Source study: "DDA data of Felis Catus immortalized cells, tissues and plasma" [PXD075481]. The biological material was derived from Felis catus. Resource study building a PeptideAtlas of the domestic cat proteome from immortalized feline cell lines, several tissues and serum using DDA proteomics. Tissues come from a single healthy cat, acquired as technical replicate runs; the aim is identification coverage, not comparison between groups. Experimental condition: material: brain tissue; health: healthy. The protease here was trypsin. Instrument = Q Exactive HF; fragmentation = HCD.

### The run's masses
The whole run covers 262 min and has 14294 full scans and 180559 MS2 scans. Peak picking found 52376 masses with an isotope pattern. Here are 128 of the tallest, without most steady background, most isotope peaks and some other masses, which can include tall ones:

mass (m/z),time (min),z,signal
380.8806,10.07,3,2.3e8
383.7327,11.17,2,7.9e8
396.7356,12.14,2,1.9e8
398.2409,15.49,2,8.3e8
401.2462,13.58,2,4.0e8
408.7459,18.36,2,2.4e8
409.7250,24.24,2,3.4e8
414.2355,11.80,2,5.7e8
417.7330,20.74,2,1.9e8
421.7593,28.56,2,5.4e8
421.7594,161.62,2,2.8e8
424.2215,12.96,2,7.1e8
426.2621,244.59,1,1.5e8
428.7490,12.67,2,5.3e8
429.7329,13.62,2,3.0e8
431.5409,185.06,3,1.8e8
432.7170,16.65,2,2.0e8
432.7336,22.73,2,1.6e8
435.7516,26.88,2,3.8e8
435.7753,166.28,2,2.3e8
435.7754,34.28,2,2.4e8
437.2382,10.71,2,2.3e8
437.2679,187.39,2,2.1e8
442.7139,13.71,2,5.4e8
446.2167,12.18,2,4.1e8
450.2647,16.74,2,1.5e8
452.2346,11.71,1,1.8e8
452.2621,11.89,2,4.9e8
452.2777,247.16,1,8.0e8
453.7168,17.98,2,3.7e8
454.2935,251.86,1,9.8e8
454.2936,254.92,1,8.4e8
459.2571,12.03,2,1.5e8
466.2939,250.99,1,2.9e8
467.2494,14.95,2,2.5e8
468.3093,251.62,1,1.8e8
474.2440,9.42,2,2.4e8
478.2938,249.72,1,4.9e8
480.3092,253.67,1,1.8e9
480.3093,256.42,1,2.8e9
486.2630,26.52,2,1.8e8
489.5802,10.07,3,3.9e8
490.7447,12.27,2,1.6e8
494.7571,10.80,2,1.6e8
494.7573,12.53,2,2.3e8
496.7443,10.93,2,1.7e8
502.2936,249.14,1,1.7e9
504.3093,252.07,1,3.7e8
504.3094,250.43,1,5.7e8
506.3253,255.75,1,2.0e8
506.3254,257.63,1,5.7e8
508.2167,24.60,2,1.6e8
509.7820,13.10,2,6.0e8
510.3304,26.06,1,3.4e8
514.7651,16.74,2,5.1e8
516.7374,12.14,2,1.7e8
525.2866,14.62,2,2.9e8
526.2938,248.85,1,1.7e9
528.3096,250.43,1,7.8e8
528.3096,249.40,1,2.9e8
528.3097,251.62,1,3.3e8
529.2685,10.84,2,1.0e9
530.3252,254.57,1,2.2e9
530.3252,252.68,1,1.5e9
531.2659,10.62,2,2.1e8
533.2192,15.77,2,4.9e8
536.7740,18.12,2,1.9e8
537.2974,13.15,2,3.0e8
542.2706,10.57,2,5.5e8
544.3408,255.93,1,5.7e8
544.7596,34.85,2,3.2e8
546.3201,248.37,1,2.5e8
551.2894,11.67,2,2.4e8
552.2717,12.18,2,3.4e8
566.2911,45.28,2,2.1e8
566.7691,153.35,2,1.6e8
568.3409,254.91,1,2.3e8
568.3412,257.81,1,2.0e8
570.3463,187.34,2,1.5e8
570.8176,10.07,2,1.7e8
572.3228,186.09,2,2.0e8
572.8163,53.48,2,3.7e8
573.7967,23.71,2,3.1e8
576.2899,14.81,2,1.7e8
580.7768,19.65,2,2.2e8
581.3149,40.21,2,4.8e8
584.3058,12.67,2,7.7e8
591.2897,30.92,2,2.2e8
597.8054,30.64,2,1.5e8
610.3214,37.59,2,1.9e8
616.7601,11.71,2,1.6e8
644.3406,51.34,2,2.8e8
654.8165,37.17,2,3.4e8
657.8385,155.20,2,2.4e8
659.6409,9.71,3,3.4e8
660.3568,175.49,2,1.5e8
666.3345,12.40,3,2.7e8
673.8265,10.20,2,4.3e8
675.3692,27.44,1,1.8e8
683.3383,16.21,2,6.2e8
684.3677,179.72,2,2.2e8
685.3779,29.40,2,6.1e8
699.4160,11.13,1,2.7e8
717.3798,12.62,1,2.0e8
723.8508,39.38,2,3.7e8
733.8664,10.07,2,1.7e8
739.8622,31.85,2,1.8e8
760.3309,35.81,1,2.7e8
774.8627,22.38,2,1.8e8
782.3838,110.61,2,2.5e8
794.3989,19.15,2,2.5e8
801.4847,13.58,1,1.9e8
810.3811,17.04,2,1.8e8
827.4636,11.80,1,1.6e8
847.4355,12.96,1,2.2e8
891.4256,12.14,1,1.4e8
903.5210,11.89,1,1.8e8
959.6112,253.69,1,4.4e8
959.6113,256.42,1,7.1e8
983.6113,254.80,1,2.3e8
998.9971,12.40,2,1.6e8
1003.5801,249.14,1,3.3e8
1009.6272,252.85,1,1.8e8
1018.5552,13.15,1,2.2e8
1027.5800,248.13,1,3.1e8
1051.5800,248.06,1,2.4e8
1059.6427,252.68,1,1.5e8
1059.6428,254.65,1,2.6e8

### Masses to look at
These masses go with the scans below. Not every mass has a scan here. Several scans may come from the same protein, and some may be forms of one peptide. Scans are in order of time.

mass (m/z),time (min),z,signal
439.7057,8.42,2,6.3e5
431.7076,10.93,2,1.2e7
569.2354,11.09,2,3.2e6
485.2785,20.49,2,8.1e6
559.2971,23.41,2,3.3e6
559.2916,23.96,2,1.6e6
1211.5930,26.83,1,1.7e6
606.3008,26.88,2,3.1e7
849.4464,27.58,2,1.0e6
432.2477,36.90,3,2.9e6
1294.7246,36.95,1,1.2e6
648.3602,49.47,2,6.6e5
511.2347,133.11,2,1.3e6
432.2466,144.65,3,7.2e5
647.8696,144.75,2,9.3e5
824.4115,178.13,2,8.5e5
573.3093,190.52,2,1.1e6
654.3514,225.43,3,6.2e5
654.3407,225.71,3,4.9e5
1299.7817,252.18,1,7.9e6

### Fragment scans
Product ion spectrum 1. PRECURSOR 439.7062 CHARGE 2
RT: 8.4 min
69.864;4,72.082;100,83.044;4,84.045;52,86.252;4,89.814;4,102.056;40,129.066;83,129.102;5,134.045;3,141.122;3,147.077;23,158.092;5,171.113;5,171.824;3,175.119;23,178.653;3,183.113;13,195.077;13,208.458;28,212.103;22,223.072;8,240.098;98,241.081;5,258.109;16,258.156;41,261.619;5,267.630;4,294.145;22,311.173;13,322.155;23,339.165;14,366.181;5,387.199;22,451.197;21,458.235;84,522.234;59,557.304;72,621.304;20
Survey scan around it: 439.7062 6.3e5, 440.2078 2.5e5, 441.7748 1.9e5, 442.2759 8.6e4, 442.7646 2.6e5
Candidate peptides:
1) EQVAEM(ox)R | 0.99
Protein: Apolipoprotein E (NOP53, A0ABI7Y791)
Interpreted peaks: 72.082 = V immonium | 240.098 = b2-H2O | 458.235 = y4-CH4SO | 557.304 = y5-CH4SO | 522.234 = y4 | 84.045 = E-H2O immonium | 258.156 = y2-CH4SO | 102.056 = a1 | 175.119 = y1 | 322.155 = y2 | 387.199 = y3-CH4SO | 451.197 = y3 | 621.304 = y5 | 258.109 = b2 | 339.165 = b3-H2O | 241.081 = b2-NH3 | 366.181 = y6-H2O++ | 158.092 = y1-NH3 | 261.619 = y4++ | 171.113 = VA internal

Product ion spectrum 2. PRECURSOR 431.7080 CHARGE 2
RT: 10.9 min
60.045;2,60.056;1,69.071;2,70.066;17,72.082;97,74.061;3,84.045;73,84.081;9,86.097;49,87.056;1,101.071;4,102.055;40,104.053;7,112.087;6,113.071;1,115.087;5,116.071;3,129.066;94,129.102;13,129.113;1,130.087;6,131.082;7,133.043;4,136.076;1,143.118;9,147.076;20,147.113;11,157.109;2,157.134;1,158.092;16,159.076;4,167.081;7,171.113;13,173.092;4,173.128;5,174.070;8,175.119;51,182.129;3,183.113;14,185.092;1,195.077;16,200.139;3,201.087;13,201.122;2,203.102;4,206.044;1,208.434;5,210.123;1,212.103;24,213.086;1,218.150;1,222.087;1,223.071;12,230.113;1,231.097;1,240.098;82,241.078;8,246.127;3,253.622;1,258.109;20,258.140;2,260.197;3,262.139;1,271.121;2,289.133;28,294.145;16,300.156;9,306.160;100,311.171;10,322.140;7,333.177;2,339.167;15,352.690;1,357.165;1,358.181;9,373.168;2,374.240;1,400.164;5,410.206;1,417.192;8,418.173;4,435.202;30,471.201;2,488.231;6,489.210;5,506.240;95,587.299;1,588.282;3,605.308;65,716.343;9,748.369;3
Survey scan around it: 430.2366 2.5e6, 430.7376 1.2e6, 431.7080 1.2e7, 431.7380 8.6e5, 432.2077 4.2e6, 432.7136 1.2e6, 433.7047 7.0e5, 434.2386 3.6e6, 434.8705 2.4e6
Against scan 1, this peptide measures about 16.00 Da lighter. Shared peaks include scan 1's b2 and y1. Moved by the same mass, divided by the ion's charge: scan 1's y2 to 306.160, y3 to 435.202, y4 to 506.240, y4++ to 253.622, y5 to 605.308.
Candidate peptides:
1) EQVAEMR | 0.95
Protein: Apolipoprotein E (NOP53, A0ABI7Y791)
Interpreted peaks: 306.160 = y2 | 72.082 = V immonium | 506.240 = y4 | 240.098 = b2-H2O | 84.045 = E-H2O immonium | 605.308 = y5 | 175.119 = y1 | 102.055 = a1 | 435.202 = y3 | 289.133 = y2-NH3 | 258.109 = b2 | 158.092 = y1-NH3 | 339.167 = b3-H2O | 201.087 = AE internal | 171.113 = VA internal | 143.118 = VA-CO internal | 716.343 = y6-NH3 | 300.156 = VAE internal | 358.181 = y6-H2O++ | 417.192 = y3-H2O | 104.053 = M immonium | 488.231 = y4-H2O | 112.087 = R-NH3 immonium | 489.210 = y4-NH3 | 101.071 = Q immonium | 418.173 = y3-NH3 | 173.092 = AE-CO internal | 588.282 = y5-NH3 | 157.109 = y1-H2O | 230.113 = a2 | 129.113 = R immonium | 587.299 = y5-H2O | 410.206 = b4-H2O | 253.622 = y4++

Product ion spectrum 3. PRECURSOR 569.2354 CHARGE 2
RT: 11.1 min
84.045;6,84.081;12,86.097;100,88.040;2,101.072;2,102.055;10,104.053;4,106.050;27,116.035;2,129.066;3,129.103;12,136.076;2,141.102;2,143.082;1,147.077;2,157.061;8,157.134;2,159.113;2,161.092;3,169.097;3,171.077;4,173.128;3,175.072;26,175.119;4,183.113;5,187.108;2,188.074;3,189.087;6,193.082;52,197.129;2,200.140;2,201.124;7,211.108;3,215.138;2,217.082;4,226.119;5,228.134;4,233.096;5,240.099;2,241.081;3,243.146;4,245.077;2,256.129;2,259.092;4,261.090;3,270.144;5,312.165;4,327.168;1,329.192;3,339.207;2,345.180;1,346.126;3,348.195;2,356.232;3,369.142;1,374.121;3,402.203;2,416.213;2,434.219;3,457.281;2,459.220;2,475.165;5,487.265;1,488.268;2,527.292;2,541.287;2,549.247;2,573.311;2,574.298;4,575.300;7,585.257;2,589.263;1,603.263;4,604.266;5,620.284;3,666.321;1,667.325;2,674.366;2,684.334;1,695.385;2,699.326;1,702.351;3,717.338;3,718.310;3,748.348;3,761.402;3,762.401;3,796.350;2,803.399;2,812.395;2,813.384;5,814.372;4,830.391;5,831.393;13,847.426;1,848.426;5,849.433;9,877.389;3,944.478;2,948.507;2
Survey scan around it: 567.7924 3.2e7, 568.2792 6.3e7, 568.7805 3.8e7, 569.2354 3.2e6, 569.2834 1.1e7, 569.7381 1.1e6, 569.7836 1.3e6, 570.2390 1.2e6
Candidate peptides:
1) MEEQADQMR | 0.90
Protein: Apolipoprotein E (NOP53, A0ABI7Y791)
Interpreted peaks: 102.055 = E immonium | 84.045 = E-H2O immonium | 233.096 = a2 | 104.053 = M immonium | 175.119 = y1 | 603.263 = y5-NH3 | 877.389 = y7 | 748.348 = y6 | 261.090 = b2 | 434.219 = y3 | 620.284 = y5 | 101.072 = Q immonium | 88.040 = D immonium | 549.247 = y4
Probable co-eluting peptide: TSVSSVSASPGR (2+, m/z 567.79): 189.087 = b2 | 329.192 = y3 | 487.265 = y5 | 574.298 = y6 | 847.426 = y9

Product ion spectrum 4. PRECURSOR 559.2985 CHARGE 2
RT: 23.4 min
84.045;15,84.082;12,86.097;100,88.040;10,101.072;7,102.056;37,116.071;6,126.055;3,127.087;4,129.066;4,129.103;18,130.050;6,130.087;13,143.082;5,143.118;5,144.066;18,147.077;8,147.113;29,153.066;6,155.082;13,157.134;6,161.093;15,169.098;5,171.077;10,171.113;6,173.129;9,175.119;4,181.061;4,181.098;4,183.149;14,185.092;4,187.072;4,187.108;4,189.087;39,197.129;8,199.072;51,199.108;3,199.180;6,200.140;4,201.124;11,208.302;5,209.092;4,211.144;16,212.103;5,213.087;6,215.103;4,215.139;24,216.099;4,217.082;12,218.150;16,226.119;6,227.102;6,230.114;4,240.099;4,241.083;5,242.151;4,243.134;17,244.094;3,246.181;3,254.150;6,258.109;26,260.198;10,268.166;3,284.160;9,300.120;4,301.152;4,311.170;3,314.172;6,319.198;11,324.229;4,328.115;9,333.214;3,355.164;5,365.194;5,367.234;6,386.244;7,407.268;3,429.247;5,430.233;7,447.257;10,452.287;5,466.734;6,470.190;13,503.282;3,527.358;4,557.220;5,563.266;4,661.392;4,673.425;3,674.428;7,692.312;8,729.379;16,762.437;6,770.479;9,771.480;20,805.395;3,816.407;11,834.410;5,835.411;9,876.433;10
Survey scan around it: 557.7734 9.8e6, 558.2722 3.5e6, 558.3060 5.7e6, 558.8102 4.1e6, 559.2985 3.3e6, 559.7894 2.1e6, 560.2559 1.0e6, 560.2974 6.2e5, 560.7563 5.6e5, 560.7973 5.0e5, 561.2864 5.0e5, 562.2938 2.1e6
Candidate peptides:
1) TSLSPEQDIK | 0.99
Protein: HotDog ACOT-type domain-containing protein (ACOT9, A0ABI7VY20)
Interpreted peaks: 86.097 = L/I immonium | 189.087 = b2 | 102.056 = E immonium | 147.113 = y1 | 129.103 = y1-H2O | 729.379 = y6 | 161.093 = a2 | 84.045 = E-H2O immonium | 470.190 = PEQD internal | 130.087 = y1-NH3 | 84.082 = K-NH3 immonium | 816.407 = y7 | 171.077 = b2-H2O | 260.198 = y2 | 88.040 = D immonium | 284.160 = b3-H2O | 101.072 = Q immonium | 355.164 = PEQ internal | 365.194 = y6++ | 503.282 = y4
Probable co-eluting peptide: LEAIEDDSVK (2+, m/z 559.79): 243.134 = b2 | 246.181 = y2 | 314.172 = b3 | 333.214 = y3 | 563.266 = y5 | 692.312 = y6 | 805.395 = y7 | 876.433 = y8

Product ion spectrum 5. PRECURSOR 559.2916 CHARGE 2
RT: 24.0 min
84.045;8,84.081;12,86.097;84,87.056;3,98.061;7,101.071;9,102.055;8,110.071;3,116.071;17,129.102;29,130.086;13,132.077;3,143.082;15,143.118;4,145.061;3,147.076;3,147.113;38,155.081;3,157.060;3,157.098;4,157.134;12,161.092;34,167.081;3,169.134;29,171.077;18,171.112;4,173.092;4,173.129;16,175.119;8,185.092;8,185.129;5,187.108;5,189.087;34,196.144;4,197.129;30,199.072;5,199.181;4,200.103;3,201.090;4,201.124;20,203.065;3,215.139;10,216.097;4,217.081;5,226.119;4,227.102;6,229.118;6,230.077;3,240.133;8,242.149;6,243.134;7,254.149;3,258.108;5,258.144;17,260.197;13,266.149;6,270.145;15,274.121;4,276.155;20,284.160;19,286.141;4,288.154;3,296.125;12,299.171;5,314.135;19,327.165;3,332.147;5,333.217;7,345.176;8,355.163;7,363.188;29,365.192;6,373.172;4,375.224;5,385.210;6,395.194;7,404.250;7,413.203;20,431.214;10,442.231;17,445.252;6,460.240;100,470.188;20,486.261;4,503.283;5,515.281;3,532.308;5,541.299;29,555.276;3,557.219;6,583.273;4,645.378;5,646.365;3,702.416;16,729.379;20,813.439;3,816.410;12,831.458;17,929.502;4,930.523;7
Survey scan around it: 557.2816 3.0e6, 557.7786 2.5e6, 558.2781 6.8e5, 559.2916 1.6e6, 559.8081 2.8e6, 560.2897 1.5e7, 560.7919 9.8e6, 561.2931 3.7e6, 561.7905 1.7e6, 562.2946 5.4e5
Same precursor as scan 4. The peaks in common include that scan's b2, y1, y2, y4, y6, y6++ and y7.
Candidate peptides:
1) TSLSPEQDIK | 0.99
Protein: HotDog ACOT-type domain-containing protein (ACOT9, A0ABI7VY20)
Interpreted peaks: 86.097 = L/I immonium | 147.113 = y1 | 189.087 = b2 | 161.092 = a2 | 129.102 = y1-H2O | 470.188 = PEQD internal | 729.379 = y6 | 314.135 = SPE internal | 284.160 = b3-H2O | 171.077 = b2-H2O | 270.145 = SLS-H2O internal | 130.086 = y1-NH3 | 260.197 = y2 | 84.081 = K-NH3 immonium | 816.410 = y7 | 296.125 = SPE-H2O internal | 101.071 = Q immonium | 84.045 = E-H2O immonium | 102.055 = E immonium | 355.163 = PEQ internal | 365.192 = y6++ | 385.210 = SLSP internal | 503.283 = y4 | 375.224 = y3 | 583.273 = PEQDI internal | 486.261 = b5 | 929.502 = y8 | 288.154 = SLS internal

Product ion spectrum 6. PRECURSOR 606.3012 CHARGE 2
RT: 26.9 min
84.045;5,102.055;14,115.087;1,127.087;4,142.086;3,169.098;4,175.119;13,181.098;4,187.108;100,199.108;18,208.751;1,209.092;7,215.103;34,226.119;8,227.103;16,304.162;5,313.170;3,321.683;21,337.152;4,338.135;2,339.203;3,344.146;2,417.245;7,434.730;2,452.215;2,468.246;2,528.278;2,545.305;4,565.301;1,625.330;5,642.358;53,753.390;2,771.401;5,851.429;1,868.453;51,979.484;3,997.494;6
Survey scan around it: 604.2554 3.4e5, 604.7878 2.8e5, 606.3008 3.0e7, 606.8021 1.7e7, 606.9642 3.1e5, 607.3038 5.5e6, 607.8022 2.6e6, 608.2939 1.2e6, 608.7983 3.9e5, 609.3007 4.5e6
Candidate peptides:
1) DVEPEPQLER | 0.99
Protein: Apolipoprotein E (NOP53, A0ABI7Y791)
Interpreted peaks: 187.108 = a2 | 642.358 = y5 | 868.453 = y7 | 215.103 = b2 | 321.683 = y5++ | 199.108 = EP-CO internal | 227.103 = EP internal | 102.055 = E immonium | 175.119 = y1 | 226.119 = PQ internal | 209.092 = EP-H2O internal | 417.245 = y3 | 997.494 = y8 | 84.045 = E-H2O immonium | 625.330 = y5-NH3 | 304.162 = y2 | 771.401 = y6 | 545.305 = y4 | 313.170 = y5-NH3++ | 979.484 = y8-H2O | 339.203 = PQL internal | 468.246 = EPQL internal | 344.146 = b3 | 753.390 = y6-H2O | 434.730 = y7++ | 452.215 = PEPQ internal | 528.278 = y4-NH3 | 851.429 = y7-NH3 | 565.301 = PEPQL internal

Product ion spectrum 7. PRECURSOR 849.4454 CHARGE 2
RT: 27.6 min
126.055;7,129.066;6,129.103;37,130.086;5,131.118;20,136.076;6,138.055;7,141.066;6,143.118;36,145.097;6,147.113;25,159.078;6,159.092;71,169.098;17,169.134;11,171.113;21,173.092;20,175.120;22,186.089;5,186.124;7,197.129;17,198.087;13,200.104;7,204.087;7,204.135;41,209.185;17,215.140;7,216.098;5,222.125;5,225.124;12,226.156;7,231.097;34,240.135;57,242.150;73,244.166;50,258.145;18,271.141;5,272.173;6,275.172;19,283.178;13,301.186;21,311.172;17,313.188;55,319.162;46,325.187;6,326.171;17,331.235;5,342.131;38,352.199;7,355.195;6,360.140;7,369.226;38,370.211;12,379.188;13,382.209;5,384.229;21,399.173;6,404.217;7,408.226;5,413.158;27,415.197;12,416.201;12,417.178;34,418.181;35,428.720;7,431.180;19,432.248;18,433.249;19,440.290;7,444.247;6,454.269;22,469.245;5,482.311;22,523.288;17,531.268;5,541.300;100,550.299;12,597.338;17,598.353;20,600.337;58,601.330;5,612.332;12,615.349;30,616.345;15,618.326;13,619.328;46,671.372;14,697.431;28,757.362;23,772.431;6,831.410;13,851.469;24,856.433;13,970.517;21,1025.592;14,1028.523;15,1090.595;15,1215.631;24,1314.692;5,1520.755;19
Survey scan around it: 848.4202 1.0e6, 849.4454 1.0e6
Candidate peptides:
1) LQAAVGTSPTTAPVEKQ | 0.90
Protein: Apolipoprotein E (NOP53, A0ABI7Y791)
Interpreted peaks: 242.150 = b2 | 600.337 = y5 | 313.188 = b3 | 1215.631 = y12 | 970.517 = y9 | 384.229 = b4 | 275.172 = y2 | 258.145 = y2-NH3 | 523.288 = b6-NH3 | 671.372 = y6 | 856.433 = y8-NH3 | 225.124 = b2-NH3 | 404.217 = y3 | 428.720 = y8-NH3++ | 772.431 = y7 | 129.066 = y1-H2O | 1314.692 = y13

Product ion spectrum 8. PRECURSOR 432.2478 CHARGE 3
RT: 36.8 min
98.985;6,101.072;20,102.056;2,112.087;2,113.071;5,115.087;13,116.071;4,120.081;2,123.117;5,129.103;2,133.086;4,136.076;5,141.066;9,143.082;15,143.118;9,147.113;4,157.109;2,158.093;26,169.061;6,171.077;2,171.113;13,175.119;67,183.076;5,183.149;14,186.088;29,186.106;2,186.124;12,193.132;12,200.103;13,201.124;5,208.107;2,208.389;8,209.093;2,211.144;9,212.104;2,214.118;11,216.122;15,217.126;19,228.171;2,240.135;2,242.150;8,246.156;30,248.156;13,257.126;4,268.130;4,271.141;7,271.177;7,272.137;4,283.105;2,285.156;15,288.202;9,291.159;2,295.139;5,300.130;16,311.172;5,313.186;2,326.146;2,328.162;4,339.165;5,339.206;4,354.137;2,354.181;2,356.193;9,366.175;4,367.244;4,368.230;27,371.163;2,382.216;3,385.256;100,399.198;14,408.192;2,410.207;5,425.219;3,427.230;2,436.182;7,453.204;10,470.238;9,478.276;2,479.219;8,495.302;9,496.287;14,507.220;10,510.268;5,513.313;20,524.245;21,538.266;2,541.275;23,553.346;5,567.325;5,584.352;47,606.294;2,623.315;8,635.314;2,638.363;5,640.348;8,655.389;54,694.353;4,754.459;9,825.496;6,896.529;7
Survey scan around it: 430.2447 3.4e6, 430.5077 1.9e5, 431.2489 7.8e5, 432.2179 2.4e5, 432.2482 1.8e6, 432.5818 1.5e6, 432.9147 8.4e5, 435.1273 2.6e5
Candidate peptides:
1) NANVAAVAAQPLR | 0.99
Protein: Apolipoprotein E (NOP53, A0ABI7Y791)
Interpreted peaks: 385.256 = y3 | 175.119 = y1 | 655.389 = y6 | 584.352 = y5 | 186.088 = b2 | 368.230 = y3-NH3 | 158.093 = a2 | 541.275 = b6 | 524.245 = b6-NH3 | 513.313 = y4 | 101.072 = Q immonium | 300.130 = b3 | 285.156 = ANV internal | 143.082 = AA internal | 399.198 = b4 | 496.287 = y4-NH3 | 183.149 = PL-CO internal | 200.103 = AQ internal | 115.087 = AA-CO internal | 171.113 = VA internal | 193.132 = y3++ | 186.124 = NV-CO internal | 214.118 = NV internal | 754.459 = y7 | 211.144 = PL internal | 470.238 = b5 | 143.118 = VA-CO internal | 356.193 = ANVA internal | 288.202 = y2 | 495.302 = y4-H2O | 623.315 = b7-NH3 | 640.348 = b7 | 242.150 = VAA internal | 271.177 = y2-NH3 | 896.529 = y9 | 271.141 = AAQ internal | 825.496 = y8 | 169.061 = b2-NH3 | 638.363 = y6-NH3 | 567.325 = y5-NH3 | 272.137 = a3 | 694.353 = b8-NH3 | 367.244 = y3-H2O | 339.206 = QPL internal | 313.186 = AAVA internal | 112.087 = R-NH3 immonium | 283.105 = b3-NH3 | 157.109 = y1-H2O

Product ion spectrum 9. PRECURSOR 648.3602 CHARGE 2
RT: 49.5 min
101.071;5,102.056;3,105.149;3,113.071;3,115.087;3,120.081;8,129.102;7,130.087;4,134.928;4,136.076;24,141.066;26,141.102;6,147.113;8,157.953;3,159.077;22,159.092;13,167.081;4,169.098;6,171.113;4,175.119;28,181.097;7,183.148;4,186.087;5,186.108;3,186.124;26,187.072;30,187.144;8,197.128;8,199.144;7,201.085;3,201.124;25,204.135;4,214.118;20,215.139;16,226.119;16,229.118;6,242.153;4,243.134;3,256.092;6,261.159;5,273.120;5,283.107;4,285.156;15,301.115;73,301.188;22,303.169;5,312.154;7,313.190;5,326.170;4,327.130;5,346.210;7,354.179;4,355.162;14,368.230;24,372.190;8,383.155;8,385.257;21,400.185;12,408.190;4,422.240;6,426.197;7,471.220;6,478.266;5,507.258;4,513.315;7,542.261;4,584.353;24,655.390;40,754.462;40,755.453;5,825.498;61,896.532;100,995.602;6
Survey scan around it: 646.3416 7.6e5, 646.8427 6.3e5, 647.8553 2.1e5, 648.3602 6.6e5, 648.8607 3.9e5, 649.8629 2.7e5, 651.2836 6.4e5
Relative to scan 8, the neutral mass is about 0.98 Da heavier. The peaks in common include that scan's y1, y3, y4, y5, y6, y7, y8 and y9. Moved by the same mass: that scan's b2 to 187.072, b3 to 301.115, b4 to 400.185, b5 to 471.220, b6 to 542.261.
Candidate peptides:
1) N(deam)ANVAAVAAQPLR | 0.90
2) NAN(deam)VAAVAAQPLR | 0.05
The peaks do not settle the modification site.
Protein: Apolipoprotein E (NOP53, A0ABI7Y791)
Interpreted peaks for the leading candidate: 896.532 = y9 | 301.115 = b3 | 825.498 = y8 | 655.390 = y6 | 754.462 = y7 | 187.072 = b2 | 175.119 = y1 | 186.124 = NV-CO internal | 368.230 = y3-NH3 | 584.353 = y5 | 159.077 = a2 | 385.257 = y3 | 214.118 = NV internal | 226.119 = QP internal | 285.156 = ANV internal | 400.185 = b4 | 383.155 = b4-NH3 | 372.190 = a4 | 513.315 = y4 | 471.220 = b5 | 995.602 = y10 | 273.120 = a3 | 313.190 = AAVA internal | 186.087 = AN internal | 101.071 = Q immonium | 542.261 = b6 | 283.107 = b3-H2O | 171.113 = VA internal

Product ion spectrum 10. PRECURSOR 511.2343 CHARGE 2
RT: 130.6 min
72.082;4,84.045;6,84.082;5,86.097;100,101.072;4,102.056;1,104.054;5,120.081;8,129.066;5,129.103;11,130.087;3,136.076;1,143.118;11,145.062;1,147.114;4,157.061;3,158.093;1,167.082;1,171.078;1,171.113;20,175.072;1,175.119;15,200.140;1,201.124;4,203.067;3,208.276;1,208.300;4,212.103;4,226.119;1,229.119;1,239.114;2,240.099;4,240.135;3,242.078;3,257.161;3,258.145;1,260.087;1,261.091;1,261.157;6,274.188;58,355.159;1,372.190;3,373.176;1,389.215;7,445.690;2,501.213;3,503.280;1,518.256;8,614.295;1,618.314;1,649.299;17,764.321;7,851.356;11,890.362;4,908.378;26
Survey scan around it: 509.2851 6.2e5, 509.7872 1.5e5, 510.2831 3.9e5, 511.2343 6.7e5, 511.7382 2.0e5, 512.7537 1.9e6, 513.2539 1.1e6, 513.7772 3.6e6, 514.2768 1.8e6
Candidate peptides:
1) LGSDMEDVR | 0.99
Protein: Apolipoprotein E (NOP53, A0ABI7Y791)
Interpreted peaks: 86.097 = L/I immonium | 274.188 = y2 | 908.378 = y8 | 171.113 = b2 | 649.299 = y5 | 175.119 = y1 | 851.356 = y7 | 143.118 = a2 | 518.256 = y4 | 389.215 = y3 | 764.321 = y6 | 84.045 = E-H2O immonium | 104.054 = M immonium | 72.082 = V immonium | 890.362 = y8-H2O | 242.078 = GSD-H2O internal | 372.190 = y3-NH3 | 257.161 = y2-NH3 | 240.135 = b3-H2O | 203.067 = SD internal | 445.690 = y8-H2O++ | 158.093 = y1-NH3 | 102.056 = E immonium | 258.145 = b3 | 355.159 = b4-H2O | 175.072 = SD-CO internal | 373.176 = b4 | 261.091 = ME internal | 145.062 = GS internal | 260.087 = GSD internal

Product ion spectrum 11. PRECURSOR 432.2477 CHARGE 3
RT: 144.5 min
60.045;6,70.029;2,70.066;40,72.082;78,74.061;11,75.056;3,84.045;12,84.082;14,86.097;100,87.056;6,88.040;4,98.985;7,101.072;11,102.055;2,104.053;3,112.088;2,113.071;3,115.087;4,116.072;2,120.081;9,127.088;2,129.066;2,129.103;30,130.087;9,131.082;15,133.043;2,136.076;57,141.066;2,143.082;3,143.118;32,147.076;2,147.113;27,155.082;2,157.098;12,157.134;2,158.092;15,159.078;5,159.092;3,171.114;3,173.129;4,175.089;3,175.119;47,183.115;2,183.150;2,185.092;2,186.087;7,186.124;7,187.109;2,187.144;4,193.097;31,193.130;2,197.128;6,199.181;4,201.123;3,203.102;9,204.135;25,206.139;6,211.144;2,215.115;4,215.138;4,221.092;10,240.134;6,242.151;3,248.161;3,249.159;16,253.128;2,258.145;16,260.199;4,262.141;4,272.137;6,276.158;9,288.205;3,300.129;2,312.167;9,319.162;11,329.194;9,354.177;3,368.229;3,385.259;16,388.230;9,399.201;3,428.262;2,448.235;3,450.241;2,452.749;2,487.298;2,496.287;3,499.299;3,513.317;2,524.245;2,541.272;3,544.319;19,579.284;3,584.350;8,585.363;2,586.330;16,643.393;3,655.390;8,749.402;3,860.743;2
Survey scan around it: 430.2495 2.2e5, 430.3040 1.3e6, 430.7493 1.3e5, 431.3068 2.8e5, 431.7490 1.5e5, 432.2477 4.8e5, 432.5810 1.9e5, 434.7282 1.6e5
Same precursor as scan 8, but 108 min later. Recurring here: scan 8's b6, y1, y2, y3, y3++, y4, y5 and y6.
Candidate peptides:
1) NANVAAVAAQPLR | 0.99
Protein: Apolipoprotein E (NOP53, A0ABI7Y791)
Interpreted peaks: 86.097 = L/I immonium | 72.082 = V immonium | 175.119 = y1 | 70.066 = P immonium | 385.259 = y3 | 158.092 = a2 | 84.045 = Q-NH3 immonium | 101.072 = Q immonium | 655.390 = y6 | 584.350 = y5 | 186.087 = b2 | 272.137 = a3 | 87.056 = a1 | 541.272 = b6 | 399.201 = b4 | 288.205 = y2 | 368.229 = y3-NH3 | 242.151 = VAA internal | 496.287 = y4-NH3 | 112.088 = R-NH3 immonium | 193.130 = y3++ | 524.245 = b6-NH3 | 300.129 = b3 | 513.317 = y4

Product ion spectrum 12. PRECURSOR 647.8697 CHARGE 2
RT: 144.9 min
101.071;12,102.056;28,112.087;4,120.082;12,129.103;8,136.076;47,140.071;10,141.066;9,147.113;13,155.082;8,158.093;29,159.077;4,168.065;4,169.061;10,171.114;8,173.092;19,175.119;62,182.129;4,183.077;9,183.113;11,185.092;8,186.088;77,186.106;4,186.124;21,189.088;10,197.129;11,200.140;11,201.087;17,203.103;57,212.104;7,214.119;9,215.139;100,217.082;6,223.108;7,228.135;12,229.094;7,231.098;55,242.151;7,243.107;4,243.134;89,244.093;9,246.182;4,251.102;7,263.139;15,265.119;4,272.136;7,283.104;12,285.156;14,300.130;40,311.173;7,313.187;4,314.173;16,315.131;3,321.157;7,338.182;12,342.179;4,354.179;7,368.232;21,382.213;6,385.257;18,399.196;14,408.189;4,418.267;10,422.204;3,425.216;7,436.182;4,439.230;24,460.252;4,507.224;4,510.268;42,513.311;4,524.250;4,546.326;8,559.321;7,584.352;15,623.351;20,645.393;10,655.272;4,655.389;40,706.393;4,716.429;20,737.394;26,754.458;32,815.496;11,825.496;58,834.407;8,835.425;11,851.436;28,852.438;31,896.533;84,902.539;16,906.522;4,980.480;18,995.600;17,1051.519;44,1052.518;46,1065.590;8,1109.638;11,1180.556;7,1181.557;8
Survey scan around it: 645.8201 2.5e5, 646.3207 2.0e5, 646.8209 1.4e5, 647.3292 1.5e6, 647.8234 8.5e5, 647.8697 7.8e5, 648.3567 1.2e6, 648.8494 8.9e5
Same neutral mass as scan 8, in a different charge state, but 108 min later. The peaks in common include that scan's y1, y3, y4, y5, y6, y7, y8 and y9.
Candidate peptides:
1) NANVAAVAAQPLR | 0.99
Protein: Apolipoprotein E (NOP53, A0ABI7Y791)
Interpreted peaks: 896.533 = y9 | 186.088 = b2 | 175.119 = y1 | 825.496 = y8 | 655.389 = y6 | 300.130 = b3 | 754.458 = y7 | 158.093 = a2 | 368.232 = y3-NH3 | 385.257 = y3 | 995.600 = y10 | 584.352 = y5 | 399.196 = b4 | 285.156 = ANV internal | 283.104 = b3-NH3 | 101.071 = Q immonium | 1109.638 = y11 | 169.061 = b2-NH3 | 272.136 = a3 | 242.151 = VAA internal | 513.311 = y4 | 524.250 = b6-NH3 | 313.187 = AAVA internal | 112.087 = R-NH3 immonium
Probable co-eluting peptide: LEAENNLATYR (2+, m/z 647.33): 243.134 = b2 | 314.173 = b3 | 338.182 = y2 | 439.230 = y3 | 510.268 = y4 | 623.351 = y5 | 737.394 = y6 | 851.436 = y7 | 980.480 = y8 | 1051.519 = y9 | 1180.556 = y10

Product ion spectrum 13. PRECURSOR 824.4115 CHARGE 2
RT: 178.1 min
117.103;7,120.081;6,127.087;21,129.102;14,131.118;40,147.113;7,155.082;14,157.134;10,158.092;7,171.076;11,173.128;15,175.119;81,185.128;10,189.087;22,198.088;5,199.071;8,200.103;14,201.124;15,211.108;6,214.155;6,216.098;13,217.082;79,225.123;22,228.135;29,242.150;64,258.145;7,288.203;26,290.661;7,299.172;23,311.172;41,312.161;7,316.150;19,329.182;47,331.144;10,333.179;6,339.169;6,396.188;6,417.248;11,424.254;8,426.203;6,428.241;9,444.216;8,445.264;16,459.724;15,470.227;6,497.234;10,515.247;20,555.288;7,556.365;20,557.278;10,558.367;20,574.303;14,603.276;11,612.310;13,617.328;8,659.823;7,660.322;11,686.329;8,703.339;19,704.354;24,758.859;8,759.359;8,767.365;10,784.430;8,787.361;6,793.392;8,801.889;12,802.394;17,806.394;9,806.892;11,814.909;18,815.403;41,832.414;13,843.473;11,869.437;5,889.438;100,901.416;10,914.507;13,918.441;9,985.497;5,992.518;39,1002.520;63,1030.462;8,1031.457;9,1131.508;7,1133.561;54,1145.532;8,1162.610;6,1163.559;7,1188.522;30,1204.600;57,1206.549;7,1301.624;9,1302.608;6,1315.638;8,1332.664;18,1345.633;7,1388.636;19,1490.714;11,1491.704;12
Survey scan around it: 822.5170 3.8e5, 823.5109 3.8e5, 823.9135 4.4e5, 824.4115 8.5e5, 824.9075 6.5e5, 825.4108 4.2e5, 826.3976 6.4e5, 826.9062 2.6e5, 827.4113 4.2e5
Candidate peptides:
1) SEVQAMLGQSAEELR | 0.99
Protein: Apolipoprotein E (NOP53, A0ABI7Y791)
Interpreted peaks: 889.438 = y8 | 175.119 = y1 | 217.082 = b2 | 1002.520 = y9 | 1204.600 = y11 | 1133.561 = y10 | 815.403 = parent-H2O++ | 228.135 = VQ internal | 288.203 = y2 | 704.354 = y6 | 299.172 = VQA internal | 189.087 = a2 | 515.247 = b5 | 316.150 = b3 | 1332.664 = y12 | 200.103 = QA internal | 832.414 = y7 | 216.098 = QS internal | 417.248 = y3 | 497.234 = b5-H2O | 331.144 = QAM internal | 617.328 = y5 | 1315.638 = y12-NH3 | 199.071 = b2-H2O | 444.216 = b4 | 158.092 = y1-NH3 | 426.203 = b4-H2O | 198.088 = QS-H2O internal | 985.497 = y9-NH3

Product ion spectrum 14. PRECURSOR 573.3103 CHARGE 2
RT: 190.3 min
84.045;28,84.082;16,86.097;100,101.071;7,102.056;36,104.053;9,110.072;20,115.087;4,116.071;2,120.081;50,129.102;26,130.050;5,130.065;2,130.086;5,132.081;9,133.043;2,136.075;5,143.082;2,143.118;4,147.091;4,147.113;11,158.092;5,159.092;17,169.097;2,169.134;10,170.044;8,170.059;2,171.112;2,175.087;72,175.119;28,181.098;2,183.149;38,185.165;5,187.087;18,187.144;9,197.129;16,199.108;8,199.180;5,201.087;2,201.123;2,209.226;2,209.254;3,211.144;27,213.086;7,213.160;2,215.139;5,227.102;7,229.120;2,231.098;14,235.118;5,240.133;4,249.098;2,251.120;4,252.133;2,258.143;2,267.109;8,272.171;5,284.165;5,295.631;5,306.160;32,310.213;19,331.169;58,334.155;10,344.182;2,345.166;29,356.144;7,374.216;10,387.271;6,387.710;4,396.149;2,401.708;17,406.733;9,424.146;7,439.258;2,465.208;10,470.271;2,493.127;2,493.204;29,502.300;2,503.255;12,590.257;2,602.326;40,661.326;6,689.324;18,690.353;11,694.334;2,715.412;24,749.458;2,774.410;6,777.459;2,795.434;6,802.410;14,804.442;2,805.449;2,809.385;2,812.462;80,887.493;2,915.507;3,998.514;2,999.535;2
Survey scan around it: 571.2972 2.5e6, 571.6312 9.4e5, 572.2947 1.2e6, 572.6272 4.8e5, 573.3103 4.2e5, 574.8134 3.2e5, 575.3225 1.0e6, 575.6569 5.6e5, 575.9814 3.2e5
Candidate peptides:
1) FWPLVEQAR | 0.99
Protein: Apolipoprotein E (NOP53, A0ABI7Y791)
Interpreted peaks: 86.097 = L/I immonium | 812.462 = y7 | 120.081 = F immonium | 602.326 = y5 | 102.056 = E immonium | 306.160 = a2 | 175.119 = y1 | 84.045 = E-H2O immonium | 715.412 = y6 | 310.213 = PLV internal | 159.092 = W immonium | 503.255 = y4 | 334.155 = b2 | 374.216 = y3 | 406.733 = y7++ | 101.071 = Q immonium | 795.434 = y7-NH3 | 158.092 = y1-NH3 | 252.133 = y4++ | 439.258 = PLVE internal

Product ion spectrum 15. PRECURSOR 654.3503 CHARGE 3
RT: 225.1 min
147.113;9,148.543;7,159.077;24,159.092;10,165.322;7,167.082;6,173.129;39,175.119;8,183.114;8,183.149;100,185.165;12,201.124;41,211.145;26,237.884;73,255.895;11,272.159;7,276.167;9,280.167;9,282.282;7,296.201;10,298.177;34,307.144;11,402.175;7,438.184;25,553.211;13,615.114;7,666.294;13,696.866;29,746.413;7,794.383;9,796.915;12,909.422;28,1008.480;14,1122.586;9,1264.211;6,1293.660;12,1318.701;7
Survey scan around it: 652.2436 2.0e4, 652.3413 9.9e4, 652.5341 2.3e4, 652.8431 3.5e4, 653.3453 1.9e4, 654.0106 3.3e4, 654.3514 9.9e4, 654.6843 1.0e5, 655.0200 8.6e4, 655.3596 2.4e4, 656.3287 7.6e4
Candidate peptides:
1) ASPLSIVTALVDKIDMC(cam)K | 0.99
Protein: HotDog ACOT-type domain-containing protein (ACOT9, A0ABI7VY20)
Interpreted peaks: 298.177 = SPL internal | 696.866 = y12++ | 909.422 = y7 | 438.184 = y3 | 159.077 = b2 | 1008.480 = y8 | 666.294 = y5 | 553.211 = y4 | 796.915 = y14++ | 1293.660 = y11 | 307.144 = y2 | 147.113 = y1 | 794.383 = y6 | 280.167 = SPL-H2O internal | 272.159 = VTA internal

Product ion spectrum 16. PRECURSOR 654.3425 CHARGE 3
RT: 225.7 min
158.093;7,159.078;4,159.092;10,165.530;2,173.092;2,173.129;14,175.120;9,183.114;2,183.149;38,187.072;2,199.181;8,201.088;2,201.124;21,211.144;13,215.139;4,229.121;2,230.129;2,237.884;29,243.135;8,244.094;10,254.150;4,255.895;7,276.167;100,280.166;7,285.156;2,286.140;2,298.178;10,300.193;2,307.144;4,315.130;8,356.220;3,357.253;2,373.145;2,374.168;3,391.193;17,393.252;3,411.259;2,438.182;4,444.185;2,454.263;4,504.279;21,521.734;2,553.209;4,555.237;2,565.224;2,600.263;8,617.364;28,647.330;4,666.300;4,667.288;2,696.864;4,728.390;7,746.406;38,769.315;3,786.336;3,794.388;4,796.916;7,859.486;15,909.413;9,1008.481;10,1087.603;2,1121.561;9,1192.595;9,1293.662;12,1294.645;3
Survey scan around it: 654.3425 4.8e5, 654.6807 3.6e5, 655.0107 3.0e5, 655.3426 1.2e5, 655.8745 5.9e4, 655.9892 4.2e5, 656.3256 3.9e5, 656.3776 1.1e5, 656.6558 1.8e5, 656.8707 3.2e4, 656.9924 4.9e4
The same precursor as scan 15. Shared peaks include scan 15's y4, y5, y6, y7, y8, y11, y12++ and y14++.
Candidate peptides:
1) ASPLSIVTALVDKIDMC(cam)K | 0.90
Protein: HotDog ACOT-type domain-containing protein (ACOT9, A0ABI7VY20)
Interpreted peaks: 1293.662 = y11 | 1008.481 = y8 | 1192.595 = y10 | 909.413 = y7 | 1121.561 = y9 | 796.916 = y14++ | 438.182 = y3 | 307.144 = y2 | 647.330 = y11++ | 553.209 = y4 | 696.864 = y12++ | 794.388 = y6 | 666.300 = y5 | 159.078 = b2

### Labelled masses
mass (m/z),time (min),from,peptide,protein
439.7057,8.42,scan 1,EQVAEM(ox)R,NOP53
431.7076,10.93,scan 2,EQVAEMR,NOP53
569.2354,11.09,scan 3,MEEQADQMR,NOP53
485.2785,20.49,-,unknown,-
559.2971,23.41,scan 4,TSLSPEQDIK,ACOT9
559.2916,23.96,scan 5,TSLSPEQDIK,ACOT9
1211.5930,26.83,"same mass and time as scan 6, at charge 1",DVEPEPQLER,NOP53
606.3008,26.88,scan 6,DVEPEPQLER,NOP53
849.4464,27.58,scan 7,LQAAVGTSPTTAPVEKQ,NOP53
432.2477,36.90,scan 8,NANVAAVAAQPLR,NOP53
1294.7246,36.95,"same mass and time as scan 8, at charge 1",NANVAAVAAQPLR,NOP53
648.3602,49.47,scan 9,N(deam)ANVAAVAAQPLR (site uncertain),NOP53
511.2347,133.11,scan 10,LGSDMEDVR,NOP53
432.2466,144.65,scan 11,NANVAAVAAQPLR,NOP53
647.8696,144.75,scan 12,NANVAAVAAQPLR,NOP53
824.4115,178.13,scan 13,SEVQAMLGQSAEELR,NOP53
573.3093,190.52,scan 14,FWPLVEQAR,NOP53
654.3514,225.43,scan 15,ASPLSIVTALVDKIDMC(cam)K,ACOT9
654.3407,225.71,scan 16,ASPLSIVTALVDKIDMC(cam)K,ACOT9
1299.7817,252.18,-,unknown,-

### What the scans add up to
- Scans 1, 2, 3, 6, 7, 8, 9, 10, 11, 12, 13 and 14: 8 peptides of Apolipoprotein E (NOP53, A0ABI7Y791). These scans cover residues 19-28, 109-117, 125-139, 186-194, 197-209, 228-234, 237-245 and 277-293 of its 293 residues.
- Scans 4, 5, 15 and 16: 2 peptides of HotDog ACOT-type domain-containing protein (ACOT9, A0ABI7VY20). These scans cover residues 149-176 of its 449 residues.